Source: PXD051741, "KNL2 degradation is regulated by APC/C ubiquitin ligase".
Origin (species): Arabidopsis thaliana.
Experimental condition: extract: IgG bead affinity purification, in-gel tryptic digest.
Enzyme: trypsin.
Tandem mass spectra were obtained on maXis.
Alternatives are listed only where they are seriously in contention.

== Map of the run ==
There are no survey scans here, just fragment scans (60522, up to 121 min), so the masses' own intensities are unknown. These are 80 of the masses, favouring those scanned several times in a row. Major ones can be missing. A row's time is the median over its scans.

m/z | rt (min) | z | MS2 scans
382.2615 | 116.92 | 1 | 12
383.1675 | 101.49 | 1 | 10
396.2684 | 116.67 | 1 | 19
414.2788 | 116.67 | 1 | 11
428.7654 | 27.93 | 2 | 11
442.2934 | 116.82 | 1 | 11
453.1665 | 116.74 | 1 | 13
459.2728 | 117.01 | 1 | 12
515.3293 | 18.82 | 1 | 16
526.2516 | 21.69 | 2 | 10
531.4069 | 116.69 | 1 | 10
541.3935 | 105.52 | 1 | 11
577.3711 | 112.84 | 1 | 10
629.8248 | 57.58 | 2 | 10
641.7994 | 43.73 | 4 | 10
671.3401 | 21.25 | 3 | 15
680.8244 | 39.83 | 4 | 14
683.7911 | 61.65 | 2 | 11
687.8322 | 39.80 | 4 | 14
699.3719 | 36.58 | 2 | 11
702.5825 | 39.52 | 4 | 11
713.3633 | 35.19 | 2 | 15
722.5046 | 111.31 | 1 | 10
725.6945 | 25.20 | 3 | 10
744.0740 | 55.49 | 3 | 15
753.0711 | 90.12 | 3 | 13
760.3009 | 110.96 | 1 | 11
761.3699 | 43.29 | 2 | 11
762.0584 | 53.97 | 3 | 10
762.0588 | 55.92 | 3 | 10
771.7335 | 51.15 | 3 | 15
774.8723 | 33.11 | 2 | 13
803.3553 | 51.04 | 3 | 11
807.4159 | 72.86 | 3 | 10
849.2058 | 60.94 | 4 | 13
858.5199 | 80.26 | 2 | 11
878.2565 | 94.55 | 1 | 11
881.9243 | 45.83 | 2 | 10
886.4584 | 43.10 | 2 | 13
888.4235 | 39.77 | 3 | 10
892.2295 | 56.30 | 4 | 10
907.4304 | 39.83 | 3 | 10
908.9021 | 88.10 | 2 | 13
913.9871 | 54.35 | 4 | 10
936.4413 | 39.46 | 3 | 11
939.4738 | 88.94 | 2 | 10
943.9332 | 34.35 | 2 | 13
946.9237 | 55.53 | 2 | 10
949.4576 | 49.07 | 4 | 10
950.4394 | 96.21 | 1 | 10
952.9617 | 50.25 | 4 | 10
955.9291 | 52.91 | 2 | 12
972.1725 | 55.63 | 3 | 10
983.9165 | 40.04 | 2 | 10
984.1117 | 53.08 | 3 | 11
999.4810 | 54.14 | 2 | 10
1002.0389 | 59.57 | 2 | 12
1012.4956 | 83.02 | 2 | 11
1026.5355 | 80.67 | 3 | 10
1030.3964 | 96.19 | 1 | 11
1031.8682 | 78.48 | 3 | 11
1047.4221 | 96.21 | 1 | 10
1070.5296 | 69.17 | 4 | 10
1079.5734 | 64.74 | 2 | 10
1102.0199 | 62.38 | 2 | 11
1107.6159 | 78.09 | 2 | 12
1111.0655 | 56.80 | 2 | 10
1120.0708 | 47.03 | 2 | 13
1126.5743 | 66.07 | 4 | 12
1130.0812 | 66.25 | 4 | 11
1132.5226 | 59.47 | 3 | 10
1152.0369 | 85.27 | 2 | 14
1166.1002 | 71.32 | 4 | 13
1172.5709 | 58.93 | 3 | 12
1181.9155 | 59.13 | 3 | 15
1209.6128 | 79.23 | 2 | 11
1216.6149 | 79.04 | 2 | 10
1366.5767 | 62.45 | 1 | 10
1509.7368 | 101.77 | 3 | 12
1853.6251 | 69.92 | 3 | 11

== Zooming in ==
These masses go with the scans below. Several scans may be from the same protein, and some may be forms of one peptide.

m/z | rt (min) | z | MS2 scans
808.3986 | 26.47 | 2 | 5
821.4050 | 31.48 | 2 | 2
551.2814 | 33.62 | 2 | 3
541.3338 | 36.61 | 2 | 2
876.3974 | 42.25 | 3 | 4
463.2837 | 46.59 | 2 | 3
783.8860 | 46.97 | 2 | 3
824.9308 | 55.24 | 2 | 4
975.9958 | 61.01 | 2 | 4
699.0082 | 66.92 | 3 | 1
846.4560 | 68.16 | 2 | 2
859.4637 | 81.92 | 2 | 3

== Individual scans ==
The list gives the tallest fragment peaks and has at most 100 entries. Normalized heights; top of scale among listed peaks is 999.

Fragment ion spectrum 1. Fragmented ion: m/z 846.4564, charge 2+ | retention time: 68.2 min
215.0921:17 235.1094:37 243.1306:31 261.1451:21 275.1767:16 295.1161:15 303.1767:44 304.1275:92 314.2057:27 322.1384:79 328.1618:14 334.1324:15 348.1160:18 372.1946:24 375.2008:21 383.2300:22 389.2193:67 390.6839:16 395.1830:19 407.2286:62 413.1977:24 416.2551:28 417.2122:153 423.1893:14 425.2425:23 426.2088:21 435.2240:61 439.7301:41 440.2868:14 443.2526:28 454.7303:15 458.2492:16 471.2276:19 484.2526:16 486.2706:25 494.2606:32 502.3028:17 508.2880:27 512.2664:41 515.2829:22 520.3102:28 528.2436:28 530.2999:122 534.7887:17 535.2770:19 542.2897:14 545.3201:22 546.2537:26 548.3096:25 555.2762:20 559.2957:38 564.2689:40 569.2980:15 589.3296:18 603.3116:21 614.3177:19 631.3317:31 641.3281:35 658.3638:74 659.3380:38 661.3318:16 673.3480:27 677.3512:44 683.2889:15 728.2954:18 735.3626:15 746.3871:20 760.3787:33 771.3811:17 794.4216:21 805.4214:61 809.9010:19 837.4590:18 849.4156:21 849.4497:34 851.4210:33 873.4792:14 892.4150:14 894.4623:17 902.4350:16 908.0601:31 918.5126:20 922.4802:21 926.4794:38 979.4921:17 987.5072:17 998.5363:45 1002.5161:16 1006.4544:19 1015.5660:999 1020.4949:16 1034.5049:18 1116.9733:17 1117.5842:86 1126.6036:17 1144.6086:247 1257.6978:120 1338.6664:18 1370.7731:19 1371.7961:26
Match: SFSILEPLFQNIQR
Match probability: 0.99
Protein: AT5g35440/MOK9_2 (NOT10, Q93ZI7)
Assignments:
303.1767,y2
416.2551,y3
530.2999,y4
658.3638,y5
805.4214,y6
918.5126,y7
1015.5660,y8
508.2880,y8^2+
1144.6086,y9
1257.6978,y10
1370.7731,y11
235.1094,b2
322.1384,b3
435.2240,b4
548.3096,b5
677.3512,b6
641.3281,y5-NH3
998.5363,y8-NH3
1126.6036,y9-H2O
794.4216,y13-NH3^2+
304.1275,b3-H2O
417.2122,b4-H2O
659.3380,b6-H2O
407.2286,a4
520.3102,a5
837.4590,precursor-H2O^2+
314.2057,int. SIL
389.2193,int. LFQ
443.2526,int. SILE
484.2526,int. QNIQ
486.2706,int. PLFQ

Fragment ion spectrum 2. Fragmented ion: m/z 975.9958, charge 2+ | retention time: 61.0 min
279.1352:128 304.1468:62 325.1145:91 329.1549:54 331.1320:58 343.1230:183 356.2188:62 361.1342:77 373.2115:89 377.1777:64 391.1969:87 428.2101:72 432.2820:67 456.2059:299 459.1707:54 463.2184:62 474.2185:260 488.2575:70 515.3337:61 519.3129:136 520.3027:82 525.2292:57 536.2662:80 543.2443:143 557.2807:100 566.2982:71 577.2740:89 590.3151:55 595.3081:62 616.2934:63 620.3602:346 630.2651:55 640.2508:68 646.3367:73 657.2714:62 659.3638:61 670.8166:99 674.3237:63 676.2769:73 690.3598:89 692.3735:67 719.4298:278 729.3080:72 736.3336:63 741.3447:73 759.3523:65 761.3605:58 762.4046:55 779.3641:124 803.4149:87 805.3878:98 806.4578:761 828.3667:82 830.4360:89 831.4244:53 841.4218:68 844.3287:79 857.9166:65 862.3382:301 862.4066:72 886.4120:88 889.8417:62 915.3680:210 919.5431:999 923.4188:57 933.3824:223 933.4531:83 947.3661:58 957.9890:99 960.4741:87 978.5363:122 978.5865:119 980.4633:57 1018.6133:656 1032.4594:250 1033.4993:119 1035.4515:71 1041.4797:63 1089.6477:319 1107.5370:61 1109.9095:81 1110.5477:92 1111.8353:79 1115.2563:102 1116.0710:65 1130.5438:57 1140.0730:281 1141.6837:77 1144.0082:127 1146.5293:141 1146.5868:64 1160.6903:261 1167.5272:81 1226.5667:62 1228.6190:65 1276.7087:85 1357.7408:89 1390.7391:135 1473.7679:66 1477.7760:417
Match: DASSLSDDAAVLSVTSTLAK
Match probability: 0.99
Protein: AT5g35440/MOK9_2 (NOT10, Q93ZI7)
Assignments:
432.2820,y4
519.3129,y5
620.3602,y6
719.4298,y7
806.4578,y8
919.5431,y9
1018.6133,y10
1089.6477,y11
1160.6903,y12
1390.7391,y14
1477.7760,y15
361.1342,b4
474.2185,b5
676.2769,b7
862.3382,b9
933.3824,b10
830.4360,y17-H2O^2+
343.1230,b4-H2O
456.2059,b5-H2O
543.2443,b6-H2O
844.3287,b9-H2O
915.3680,b10-H2O

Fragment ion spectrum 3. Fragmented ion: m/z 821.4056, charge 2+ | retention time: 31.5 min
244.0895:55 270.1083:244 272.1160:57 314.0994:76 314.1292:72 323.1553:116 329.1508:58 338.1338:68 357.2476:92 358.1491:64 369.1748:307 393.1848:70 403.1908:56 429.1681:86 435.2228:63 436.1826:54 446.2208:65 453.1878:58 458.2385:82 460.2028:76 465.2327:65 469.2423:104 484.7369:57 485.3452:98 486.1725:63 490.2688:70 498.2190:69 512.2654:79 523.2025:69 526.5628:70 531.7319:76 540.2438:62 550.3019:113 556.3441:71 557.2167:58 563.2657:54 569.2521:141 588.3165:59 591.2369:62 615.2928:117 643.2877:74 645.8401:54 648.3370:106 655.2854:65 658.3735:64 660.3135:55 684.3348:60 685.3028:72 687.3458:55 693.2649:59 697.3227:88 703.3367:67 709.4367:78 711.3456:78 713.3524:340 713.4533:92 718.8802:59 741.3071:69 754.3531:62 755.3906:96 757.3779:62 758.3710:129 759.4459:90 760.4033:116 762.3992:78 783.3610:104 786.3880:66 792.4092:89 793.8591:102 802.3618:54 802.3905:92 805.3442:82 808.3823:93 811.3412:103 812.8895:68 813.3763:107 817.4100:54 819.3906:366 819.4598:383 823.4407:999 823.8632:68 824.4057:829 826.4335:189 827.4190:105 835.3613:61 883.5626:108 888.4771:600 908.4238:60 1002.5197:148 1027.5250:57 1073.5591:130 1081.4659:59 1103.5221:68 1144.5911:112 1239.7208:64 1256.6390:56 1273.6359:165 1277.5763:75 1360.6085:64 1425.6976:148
Match: (+26)-DQVEAANPGTNVSVSK
Match probability: 0.40
Protein: AT5g35440/MOK9_2 (NOT10, Q93ZI7), if the peptide is right
Assignments:
888.4771,y9
1002.5197,y10
1073.5591,y11
1144.5911,y12
1273.6359,y13
270.1083,b2
369.1748,b3
498.2190,b4
569.2521,b5
812.8895,precursor-NH3^2+

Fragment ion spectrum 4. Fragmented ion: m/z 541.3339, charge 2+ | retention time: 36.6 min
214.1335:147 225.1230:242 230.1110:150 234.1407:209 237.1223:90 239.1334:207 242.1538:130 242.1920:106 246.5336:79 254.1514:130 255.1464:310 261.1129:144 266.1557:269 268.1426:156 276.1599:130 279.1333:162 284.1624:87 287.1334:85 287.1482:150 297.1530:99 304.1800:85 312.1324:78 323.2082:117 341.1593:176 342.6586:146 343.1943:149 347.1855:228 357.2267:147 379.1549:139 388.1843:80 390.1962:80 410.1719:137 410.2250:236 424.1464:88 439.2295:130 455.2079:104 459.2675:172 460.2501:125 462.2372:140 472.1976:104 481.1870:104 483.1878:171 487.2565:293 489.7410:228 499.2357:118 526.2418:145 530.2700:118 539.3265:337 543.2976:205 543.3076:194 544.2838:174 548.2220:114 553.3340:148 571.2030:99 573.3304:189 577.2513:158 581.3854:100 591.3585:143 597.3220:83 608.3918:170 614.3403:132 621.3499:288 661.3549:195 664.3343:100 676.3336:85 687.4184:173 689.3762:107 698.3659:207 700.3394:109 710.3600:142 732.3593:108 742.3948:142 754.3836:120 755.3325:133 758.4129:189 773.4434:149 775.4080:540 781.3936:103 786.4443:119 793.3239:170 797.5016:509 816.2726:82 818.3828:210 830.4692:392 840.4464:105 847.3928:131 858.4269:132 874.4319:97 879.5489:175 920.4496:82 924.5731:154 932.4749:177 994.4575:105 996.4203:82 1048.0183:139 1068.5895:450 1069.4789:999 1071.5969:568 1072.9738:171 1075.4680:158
Match: RQPLIWLR
Match probability: 0.90
Protein: AT5g35440/MOK9_2 (NOT10, Q93ZI7)
Assignments:
797.5016,y6
608.3918,b5
268.1426,b2-NH3
591.3585,b5-NH3

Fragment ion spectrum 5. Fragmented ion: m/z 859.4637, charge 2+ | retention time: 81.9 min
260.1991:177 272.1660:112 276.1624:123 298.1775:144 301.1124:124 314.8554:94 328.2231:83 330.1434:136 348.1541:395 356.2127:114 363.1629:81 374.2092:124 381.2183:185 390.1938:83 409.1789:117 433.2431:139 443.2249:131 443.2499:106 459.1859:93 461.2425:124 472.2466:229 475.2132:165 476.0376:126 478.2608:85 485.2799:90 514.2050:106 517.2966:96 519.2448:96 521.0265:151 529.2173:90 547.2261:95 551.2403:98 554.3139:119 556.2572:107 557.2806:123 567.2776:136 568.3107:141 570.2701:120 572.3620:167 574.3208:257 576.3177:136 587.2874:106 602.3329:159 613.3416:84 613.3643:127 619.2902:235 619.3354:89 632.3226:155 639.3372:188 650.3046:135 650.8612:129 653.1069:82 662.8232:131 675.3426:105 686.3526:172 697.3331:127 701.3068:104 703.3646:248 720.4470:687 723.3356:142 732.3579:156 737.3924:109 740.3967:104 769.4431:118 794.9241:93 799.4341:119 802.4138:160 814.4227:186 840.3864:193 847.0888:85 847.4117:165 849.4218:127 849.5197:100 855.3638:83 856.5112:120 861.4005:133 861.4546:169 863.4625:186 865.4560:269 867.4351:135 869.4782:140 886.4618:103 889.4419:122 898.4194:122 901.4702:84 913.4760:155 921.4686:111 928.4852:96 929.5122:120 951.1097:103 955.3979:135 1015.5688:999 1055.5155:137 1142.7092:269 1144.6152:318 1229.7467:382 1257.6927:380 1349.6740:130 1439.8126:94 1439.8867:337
Match: (+26)-SFSILEPLFQNIQR
Match probability: 0.40
Protein: AT5g35440/MOK9_2 (NOT10, Q93ZI7), if the peptide is right
Assignments:
1015.5688,y8
1144.6152,y9
1257.6927,y10
348.1541,b3
461.2425,b4
574.3208,b5
703.3646,b6
1439.8126,y12-H2O
330.1434,b3-H2O
443.2249,b4-H2O
433.2431,a4

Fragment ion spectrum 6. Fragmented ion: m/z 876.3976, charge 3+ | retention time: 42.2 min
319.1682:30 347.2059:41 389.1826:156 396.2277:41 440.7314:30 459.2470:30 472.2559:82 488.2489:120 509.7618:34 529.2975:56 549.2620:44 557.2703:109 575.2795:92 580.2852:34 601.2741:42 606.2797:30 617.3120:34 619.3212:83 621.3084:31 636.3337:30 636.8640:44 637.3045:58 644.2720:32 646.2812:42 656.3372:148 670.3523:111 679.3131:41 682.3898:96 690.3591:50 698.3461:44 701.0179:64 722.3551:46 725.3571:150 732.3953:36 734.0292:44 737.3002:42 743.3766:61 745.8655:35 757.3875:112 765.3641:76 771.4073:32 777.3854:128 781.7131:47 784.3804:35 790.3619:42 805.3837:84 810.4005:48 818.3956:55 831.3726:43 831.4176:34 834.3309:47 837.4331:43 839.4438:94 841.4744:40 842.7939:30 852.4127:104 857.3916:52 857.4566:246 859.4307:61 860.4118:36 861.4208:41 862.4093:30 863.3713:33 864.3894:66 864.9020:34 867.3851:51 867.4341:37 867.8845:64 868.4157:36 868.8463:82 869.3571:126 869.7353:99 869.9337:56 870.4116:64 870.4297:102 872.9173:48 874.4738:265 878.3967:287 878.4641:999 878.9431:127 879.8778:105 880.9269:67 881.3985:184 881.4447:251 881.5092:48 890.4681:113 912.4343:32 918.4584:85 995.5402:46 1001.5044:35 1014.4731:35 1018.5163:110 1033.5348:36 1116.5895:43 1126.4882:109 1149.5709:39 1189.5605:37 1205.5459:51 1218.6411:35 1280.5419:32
Match: AFGVGFGSHEEN(deam)GSTMQLSSNQVSR
Match probability: 0.45
Protein: AT5g35440/MOK9_2 (NOT10, Q93ZI7), if the peptide is right
Assignments:
690.3591,y6
777.3854,y7
890.4681,y8
1018.5163,y9
509.7618,y9^2+
1149.5709,y10
575.2795,y10^2+
860.4118,b9
869.3571,b17^2+
472.2559,y4-NH3
1001.5044,y9-NH3
870.4116,precursor-H2O^3+

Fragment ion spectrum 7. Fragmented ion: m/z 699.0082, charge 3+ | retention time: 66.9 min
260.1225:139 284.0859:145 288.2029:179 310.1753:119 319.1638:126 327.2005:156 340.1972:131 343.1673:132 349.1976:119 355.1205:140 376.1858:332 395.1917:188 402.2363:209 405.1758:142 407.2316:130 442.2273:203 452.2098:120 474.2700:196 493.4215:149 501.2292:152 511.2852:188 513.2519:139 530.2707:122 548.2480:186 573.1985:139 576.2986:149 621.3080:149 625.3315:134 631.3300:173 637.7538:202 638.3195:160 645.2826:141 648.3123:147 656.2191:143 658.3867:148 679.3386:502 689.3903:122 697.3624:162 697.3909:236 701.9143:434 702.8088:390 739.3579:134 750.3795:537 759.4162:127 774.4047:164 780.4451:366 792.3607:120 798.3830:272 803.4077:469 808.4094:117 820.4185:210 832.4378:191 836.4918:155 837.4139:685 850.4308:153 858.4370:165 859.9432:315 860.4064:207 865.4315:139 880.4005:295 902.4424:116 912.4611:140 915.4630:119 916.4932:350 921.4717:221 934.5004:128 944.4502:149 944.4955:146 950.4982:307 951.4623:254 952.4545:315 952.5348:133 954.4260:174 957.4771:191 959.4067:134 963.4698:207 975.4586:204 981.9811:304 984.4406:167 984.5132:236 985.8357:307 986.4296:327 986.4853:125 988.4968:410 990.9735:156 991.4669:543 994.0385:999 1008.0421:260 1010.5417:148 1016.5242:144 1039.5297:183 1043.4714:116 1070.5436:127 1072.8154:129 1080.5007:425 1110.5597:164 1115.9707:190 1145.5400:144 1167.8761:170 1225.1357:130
Match: GGMSQEIIQNSLSAFEDIR
Match probability: 0.90
Protein: AT5g35440/MOK9_2 (NOT10, Q93ZI7)
Assignments:
288.2029,y2
679.3386,y5
750.3795,y6
837.4139,y7
950.4982,y8
576.2986,y10^2+
990.9735,y17^2+
944.4502,b9
1145.5400,b11
981.9811,y17-H2O^2+
573.1985,b6-NH3
798.3830,b8-H2O

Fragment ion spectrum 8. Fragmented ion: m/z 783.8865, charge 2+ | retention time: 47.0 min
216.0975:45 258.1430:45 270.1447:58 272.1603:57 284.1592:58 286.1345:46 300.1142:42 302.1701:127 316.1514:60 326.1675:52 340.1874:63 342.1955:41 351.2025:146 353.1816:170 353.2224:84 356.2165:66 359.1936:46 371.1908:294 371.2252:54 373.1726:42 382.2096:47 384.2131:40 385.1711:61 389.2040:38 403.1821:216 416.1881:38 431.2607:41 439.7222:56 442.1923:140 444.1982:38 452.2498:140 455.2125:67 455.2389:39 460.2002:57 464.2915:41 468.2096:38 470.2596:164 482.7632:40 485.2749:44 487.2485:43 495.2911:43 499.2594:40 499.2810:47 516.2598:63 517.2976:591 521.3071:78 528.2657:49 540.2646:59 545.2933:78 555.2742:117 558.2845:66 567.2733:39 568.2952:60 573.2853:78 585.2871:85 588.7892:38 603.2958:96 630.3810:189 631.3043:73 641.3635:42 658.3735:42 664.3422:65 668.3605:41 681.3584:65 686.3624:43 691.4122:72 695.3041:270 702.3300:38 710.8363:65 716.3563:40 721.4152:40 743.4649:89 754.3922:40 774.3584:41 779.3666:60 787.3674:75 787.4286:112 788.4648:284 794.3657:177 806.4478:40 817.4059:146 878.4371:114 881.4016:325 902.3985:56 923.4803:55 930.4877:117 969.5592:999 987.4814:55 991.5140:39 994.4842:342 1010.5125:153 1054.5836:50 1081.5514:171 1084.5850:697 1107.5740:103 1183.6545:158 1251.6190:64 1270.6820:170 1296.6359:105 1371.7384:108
Match: SDLGSILSVGM(ox)NETK
Match probability: 0.99
Protein: AT5g35440/MOK9_2 (NOT10, Q93ZI7)
Assignments:
695.3041,y6
794.3657,y7
881.4016,y8
994.4842,y9
1107.5740,y10
1251.6190,y12
316.1514,b3
373.1726,b4
460.2002,b5
573.2853,b6
686.3624,b7
359.1936,y3-H2O
631.3043,y6-CH4SO
817.4059,y8-CH4SO
930.4877,y9-CH4SO
545.2933,y10-H2O^2+
588.7892,y11-H2O^2+
442.1923,b5-H2O
555.2742,b6-H2O
668.3605,b7-H2O
658.3735,a7

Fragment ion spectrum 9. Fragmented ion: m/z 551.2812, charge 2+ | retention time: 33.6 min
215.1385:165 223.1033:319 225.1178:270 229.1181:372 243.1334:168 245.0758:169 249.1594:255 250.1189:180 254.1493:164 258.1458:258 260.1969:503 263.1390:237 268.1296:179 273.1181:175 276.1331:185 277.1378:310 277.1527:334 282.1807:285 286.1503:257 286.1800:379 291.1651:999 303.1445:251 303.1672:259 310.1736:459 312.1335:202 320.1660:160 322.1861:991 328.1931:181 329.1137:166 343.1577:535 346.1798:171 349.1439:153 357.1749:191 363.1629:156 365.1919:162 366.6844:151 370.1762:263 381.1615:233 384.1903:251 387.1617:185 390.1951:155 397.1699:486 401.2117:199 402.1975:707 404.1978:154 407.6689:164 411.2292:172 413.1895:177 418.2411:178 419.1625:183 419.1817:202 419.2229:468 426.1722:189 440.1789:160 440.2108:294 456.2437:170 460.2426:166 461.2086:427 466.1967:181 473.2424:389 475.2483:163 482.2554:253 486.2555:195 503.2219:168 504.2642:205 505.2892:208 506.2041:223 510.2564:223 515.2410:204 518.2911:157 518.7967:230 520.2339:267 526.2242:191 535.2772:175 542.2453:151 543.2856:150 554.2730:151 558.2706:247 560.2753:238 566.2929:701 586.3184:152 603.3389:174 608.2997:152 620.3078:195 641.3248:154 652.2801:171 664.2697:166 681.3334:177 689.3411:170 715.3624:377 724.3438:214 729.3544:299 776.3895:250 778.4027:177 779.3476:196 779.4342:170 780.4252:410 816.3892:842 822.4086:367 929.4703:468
Match: TALSYFQSGK
Match probability: 0.99
Protein: AT5g35440/MOK9_2 (NOT10, Q93ZI7)
Assignments:
291.1651,y3
419.2229,y4
566.2929,y5
729.3544,y6
816.3892,y7
929.4703,y8
286.1800,b3
401.2117,y4-H2O
402.1975,y4-NH3

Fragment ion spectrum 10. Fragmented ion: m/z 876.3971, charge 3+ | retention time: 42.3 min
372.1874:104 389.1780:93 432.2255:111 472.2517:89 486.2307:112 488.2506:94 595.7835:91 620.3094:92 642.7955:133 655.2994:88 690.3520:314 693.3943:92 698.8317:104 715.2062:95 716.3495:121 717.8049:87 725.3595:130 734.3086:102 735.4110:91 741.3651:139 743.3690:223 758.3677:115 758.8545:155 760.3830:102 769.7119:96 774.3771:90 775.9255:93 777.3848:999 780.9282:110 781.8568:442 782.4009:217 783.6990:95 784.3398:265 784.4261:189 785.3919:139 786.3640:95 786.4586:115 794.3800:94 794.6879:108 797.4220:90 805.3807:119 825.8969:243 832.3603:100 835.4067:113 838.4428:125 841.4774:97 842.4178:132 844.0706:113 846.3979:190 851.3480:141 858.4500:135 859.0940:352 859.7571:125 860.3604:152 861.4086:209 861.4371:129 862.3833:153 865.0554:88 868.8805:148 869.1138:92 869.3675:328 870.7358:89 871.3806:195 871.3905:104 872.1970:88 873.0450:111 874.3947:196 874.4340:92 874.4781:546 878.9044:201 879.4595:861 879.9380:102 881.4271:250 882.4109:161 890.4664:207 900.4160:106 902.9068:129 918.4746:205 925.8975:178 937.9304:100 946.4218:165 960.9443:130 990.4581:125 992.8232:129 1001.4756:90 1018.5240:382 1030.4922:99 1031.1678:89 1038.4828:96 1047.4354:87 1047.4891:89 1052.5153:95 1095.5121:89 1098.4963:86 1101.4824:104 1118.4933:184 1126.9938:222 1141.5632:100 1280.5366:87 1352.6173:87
Match: AFGVGFGSHEEN(deam)GSTMQLSSNQVSR
Match probability: 0.80
Protein: AT5g35440/MOK9_2 (NOT10, Q93ZI7), if the peptide is right
Assignments:
690.3520,y6
777.3848,y7
890.4664,y8
1018.5240,y9
1098.4963,y20^2+
1126.9938,y21^2+
432.2255,b5
1118.4933,b11
869.3675,b17^2+
925.8975,b18^2+
472.2517,y4-NH3
486.2307,b10-H2O^2+
860.3604,b17-H2O^2+
870.7358,precursor-NH3^3+

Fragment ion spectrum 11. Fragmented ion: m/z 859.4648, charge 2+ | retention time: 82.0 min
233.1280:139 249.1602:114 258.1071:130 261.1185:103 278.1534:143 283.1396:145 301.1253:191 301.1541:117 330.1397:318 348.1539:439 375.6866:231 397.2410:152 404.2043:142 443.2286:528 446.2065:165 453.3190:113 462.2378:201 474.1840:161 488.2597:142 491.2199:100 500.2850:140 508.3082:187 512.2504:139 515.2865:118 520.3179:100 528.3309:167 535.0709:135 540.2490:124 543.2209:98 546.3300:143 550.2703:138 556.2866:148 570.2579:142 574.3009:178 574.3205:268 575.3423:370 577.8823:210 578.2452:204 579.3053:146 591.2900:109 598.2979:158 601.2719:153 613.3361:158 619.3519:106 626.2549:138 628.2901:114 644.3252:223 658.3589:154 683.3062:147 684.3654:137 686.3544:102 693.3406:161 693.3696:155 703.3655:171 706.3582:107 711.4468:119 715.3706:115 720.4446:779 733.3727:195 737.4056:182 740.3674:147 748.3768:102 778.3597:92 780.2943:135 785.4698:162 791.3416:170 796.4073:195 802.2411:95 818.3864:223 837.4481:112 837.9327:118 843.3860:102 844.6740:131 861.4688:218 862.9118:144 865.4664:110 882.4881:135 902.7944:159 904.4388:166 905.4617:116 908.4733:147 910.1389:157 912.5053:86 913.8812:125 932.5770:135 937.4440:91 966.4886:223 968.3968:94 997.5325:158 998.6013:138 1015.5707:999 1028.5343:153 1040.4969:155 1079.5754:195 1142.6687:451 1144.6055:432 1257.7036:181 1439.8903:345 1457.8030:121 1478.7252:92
Match: (+26)-SFSILEPLFQNIQR
Match probability: 0.40
Protein: AT5g35440/MOK9_2 (NOT10, Q93ZI7), if the peptide is right
Assignments:
658.3589,y5
1015.5707,y8
1144.6055,y9
1457.8030,y12
261.1185,b2
348.1539,b3
574.3205,b5
703.3655,b6
330.1397,b3-H2O
443.2286,b4-H2O
233.1280,a2
546.3300,a5

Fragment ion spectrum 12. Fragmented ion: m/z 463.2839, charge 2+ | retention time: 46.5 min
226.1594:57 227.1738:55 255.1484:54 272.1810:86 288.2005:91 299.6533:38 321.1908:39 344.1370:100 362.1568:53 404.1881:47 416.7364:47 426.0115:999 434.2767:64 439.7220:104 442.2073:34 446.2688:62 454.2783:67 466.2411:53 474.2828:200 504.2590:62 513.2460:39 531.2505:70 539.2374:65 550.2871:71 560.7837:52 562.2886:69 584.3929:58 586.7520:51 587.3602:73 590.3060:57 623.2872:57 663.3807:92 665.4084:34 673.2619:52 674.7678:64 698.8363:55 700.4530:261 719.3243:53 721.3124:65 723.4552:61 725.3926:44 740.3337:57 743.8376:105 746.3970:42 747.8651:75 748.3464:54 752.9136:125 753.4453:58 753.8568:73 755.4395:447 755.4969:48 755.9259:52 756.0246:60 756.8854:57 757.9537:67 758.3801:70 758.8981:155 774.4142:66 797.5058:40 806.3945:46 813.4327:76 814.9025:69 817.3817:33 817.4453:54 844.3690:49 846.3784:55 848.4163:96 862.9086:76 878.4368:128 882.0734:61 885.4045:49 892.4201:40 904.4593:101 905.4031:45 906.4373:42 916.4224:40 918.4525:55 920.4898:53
Match: QPLIWLR
Match probability: 0.90
Protein: AT5g35440/MOK9_2 (NOT10, Q93ZI7)
Assignments:
288.2005,y2
474.2828,y3
587.3602,y4
700.4530,y5
797.5058,y6
321.1908,b3-H2O
434.2767,b4-H2O
454.2783,precursor-H2O^2+

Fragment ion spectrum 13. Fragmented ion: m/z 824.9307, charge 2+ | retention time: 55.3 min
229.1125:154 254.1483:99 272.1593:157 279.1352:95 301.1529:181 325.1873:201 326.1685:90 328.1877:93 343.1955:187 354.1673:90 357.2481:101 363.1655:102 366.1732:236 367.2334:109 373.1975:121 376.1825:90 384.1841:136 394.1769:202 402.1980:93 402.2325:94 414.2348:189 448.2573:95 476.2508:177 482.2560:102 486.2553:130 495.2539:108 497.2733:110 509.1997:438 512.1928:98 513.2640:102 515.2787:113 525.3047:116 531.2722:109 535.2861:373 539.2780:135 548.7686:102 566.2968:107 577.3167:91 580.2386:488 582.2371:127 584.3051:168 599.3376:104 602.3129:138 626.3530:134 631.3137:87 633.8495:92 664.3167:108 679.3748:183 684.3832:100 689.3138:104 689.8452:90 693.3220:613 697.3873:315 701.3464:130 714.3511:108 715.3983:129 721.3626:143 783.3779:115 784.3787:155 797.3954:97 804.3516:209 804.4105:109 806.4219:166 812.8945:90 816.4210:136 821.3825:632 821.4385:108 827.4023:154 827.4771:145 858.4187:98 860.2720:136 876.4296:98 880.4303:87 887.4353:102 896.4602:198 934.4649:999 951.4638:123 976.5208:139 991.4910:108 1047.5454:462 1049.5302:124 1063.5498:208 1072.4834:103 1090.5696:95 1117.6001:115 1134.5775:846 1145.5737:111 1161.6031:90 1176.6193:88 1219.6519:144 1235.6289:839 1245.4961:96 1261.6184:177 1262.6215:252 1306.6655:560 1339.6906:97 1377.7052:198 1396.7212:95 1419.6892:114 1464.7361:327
Match: ALSAATSLLQLADC(cam)SK
Match probability: 0.99
Protein: AT5g35440/MOK9_2 (NOT10, Q93ZI7)
Assignments:
394.1769,y3
509.1997,y4
580.2386,y5
693.3220,y6
821.3825,y7
934.4649,y8
1047.5454,y9
1134.5775,y10
1235.6289,y11
1306.6655,y12
1377.7052,y13
1464.7361,y14
272.1593,b3
343.1955,b4
414.2348,b5
515.2787,b6
602.3129,b7
715.3983,b8
804.3516,y7-NH3
254.1483,b3-H2O
325.1873,b4-H2O
497.2733,b6-H2O
584.3051,b7-H2O
697.3873,b8-H2O
816.4210,precursor-NH3^2+

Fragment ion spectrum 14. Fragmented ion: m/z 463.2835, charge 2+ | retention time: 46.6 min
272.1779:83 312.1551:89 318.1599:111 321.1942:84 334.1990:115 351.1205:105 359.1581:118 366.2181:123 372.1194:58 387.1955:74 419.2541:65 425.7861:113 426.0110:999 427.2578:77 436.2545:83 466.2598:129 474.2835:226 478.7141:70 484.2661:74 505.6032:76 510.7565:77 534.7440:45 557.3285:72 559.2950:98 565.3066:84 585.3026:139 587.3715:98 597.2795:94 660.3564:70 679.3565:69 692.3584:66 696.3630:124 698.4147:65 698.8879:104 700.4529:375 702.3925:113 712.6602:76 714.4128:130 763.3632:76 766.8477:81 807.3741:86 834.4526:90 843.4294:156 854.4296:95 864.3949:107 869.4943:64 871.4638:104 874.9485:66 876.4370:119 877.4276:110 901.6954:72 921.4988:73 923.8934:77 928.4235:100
Same precursor as scan 12 and at about the same time. Shared peaks include scan 12's y3, y4 and y5.
Match: QPLIWLR
Match probability: 0.90
Protein: AT5g35440/MOK9_2 (NOT10, Q93ZI7)
Assignments:
474.2835,y3
587.3715,y4
700.4529,y5
321.1942,b3-H2O

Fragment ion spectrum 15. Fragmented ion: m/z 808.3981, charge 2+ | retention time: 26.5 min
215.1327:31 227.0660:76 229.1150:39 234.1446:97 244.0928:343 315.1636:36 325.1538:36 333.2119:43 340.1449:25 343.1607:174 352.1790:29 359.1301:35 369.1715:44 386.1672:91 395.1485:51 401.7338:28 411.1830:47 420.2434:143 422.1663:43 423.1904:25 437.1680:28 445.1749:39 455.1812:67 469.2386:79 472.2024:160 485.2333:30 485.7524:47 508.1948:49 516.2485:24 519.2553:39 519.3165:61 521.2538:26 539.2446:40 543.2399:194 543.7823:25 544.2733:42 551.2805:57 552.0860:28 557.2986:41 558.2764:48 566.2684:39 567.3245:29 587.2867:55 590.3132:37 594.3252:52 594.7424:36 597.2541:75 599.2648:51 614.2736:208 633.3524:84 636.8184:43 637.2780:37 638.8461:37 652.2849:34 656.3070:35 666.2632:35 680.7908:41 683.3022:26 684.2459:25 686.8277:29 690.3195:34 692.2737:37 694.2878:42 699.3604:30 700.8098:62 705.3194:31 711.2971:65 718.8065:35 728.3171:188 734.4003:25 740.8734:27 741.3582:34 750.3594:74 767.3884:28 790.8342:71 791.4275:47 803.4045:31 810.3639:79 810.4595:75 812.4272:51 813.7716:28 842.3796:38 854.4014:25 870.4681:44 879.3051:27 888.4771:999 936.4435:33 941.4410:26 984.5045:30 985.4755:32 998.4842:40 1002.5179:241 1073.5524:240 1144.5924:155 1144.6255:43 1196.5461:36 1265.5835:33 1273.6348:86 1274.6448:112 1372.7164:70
Match: DQVEAANPGTNVSVSK
Match probability: 0.99
Protein: AT5g35440/MOK9_2 (NOT10, Q93ZI7)
Assignments:
234.1446,y2
333.2119,y3
420.2434,y4
519.3165,y5
633.3524,y6
734.4003,y7
791.4275,y8
888.4771,y9
1002.5179,y10
1073.5524,y11
1144.5924,y12
1273.6348,y13
1372.7164,y14
244.0928,b2
343.1607,b3
472.2024,b4
543.2399,b5
614.2736,b6
728.3171,b7
1196.5461,b12
870.4681,y9-H2O
984.5045,y10-H2O
227.0660,b2-NH3
325.1538,b3-H2O
455.1812,b4-NH3
597.2541,b6-NH3
711.2971,b7-NH3
1265.5835,b13-H2O
315.1636,a3
386.1672,int. EAAN
469.2386,int. PGTNV
1274.6448,y13 iso1

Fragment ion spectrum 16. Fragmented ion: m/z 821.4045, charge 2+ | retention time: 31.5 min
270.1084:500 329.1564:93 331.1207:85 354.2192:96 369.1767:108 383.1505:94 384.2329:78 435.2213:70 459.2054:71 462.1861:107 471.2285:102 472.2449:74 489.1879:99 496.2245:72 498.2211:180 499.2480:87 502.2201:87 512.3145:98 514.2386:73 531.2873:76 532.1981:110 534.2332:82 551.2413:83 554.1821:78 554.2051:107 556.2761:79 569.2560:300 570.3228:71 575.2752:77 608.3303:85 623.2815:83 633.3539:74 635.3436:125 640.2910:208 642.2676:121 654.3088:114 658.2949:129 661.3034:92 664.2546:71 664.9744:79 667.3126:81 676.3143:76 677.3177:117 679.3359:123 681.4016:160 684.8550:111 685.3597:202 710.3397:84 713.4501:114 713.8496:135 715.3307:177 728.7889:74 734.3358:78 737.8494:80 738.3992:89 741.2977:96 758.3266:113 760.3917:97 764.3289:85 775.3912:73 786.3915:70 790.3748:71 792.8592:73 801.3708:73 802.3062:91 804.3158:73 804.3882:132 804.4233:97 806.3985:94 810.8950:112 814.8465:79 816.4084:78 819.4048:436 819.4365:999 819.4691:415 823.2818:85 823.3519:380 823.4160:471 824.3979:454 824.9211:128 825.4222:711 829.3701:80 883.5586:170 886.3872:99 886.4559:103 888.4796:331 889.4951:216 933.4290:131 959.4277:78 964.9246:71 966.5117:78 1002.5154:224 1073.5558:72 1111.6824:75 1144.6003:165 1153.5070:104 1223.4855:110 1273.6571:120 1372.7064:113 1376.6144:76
Match: (+26)-DQVEAANPGTNVSVSK
Match probability: 0.40
Protein: AT5g35440/MOK9_2 (NOT10, Q93ZI7), if the peptide is right
Assignments:
633.3539,y6
888.4796,y9
1002.5154,y10
1073.5558,y11
1144.6003,y12
1273.6571,y13
1372.7064,y14
270.1084,b2
369.1767,b3
498.2211,b4
569.2560,b5
640.2910,b6
551.2413,b5-H2O

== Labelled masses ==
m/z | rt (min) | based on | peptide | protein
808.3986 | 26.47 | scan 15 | DQVEAANPGTNVSVSK | NOT10
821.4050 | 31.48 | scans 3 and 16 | (+26)-DQVEAANPGTNVSVSK (only a guess) | NOT10, if the peptide is right
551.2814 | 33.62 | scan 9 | TALSYFQSGK | NOT10
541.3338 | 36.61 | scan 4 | RQPLIWLR | NOT10
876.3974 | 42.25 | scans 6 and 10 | AFGVGFGSHEEN(deam)GSTMQLSSNQVSR (uncertain) | NOT10, if the peptide is right
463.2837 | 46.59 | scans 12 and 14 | QPLIWLR | NOT10
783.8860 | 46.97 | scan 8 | SDLGSILSVGM(ox)NETK | NOT10
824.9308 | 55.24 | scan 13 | ALSAATSLLQLADC(cam)SK | NOT10
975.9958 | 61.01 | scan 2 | DASSLSDDAAVLSVTSTLAK | NOT10
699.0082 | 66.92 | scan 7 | GGMSQEIIQNSLSAFEDIR | NOT10
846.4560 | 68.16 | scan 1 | SFSILEPLFQNIQR | NOT10
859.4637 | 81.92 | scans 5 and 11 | (+26)-SFSILEPLFQNIQR (only a guess) | NOT10, if the peptide is right

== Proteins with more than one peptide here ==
- Scans 1, 2, 4, 7, 8, 9, 12, 13, 14 and 15: 9 peptides of AT5g35440/MOK9_2 (NOT10, Q93ZI7). These scans cover residues 14-43, 104-119, 144-157, 443-450, 534-548, 569-587 and 615-630 of its 786 residues. Scans 3, 5, 6, 10, 11 and 16 may belong here too.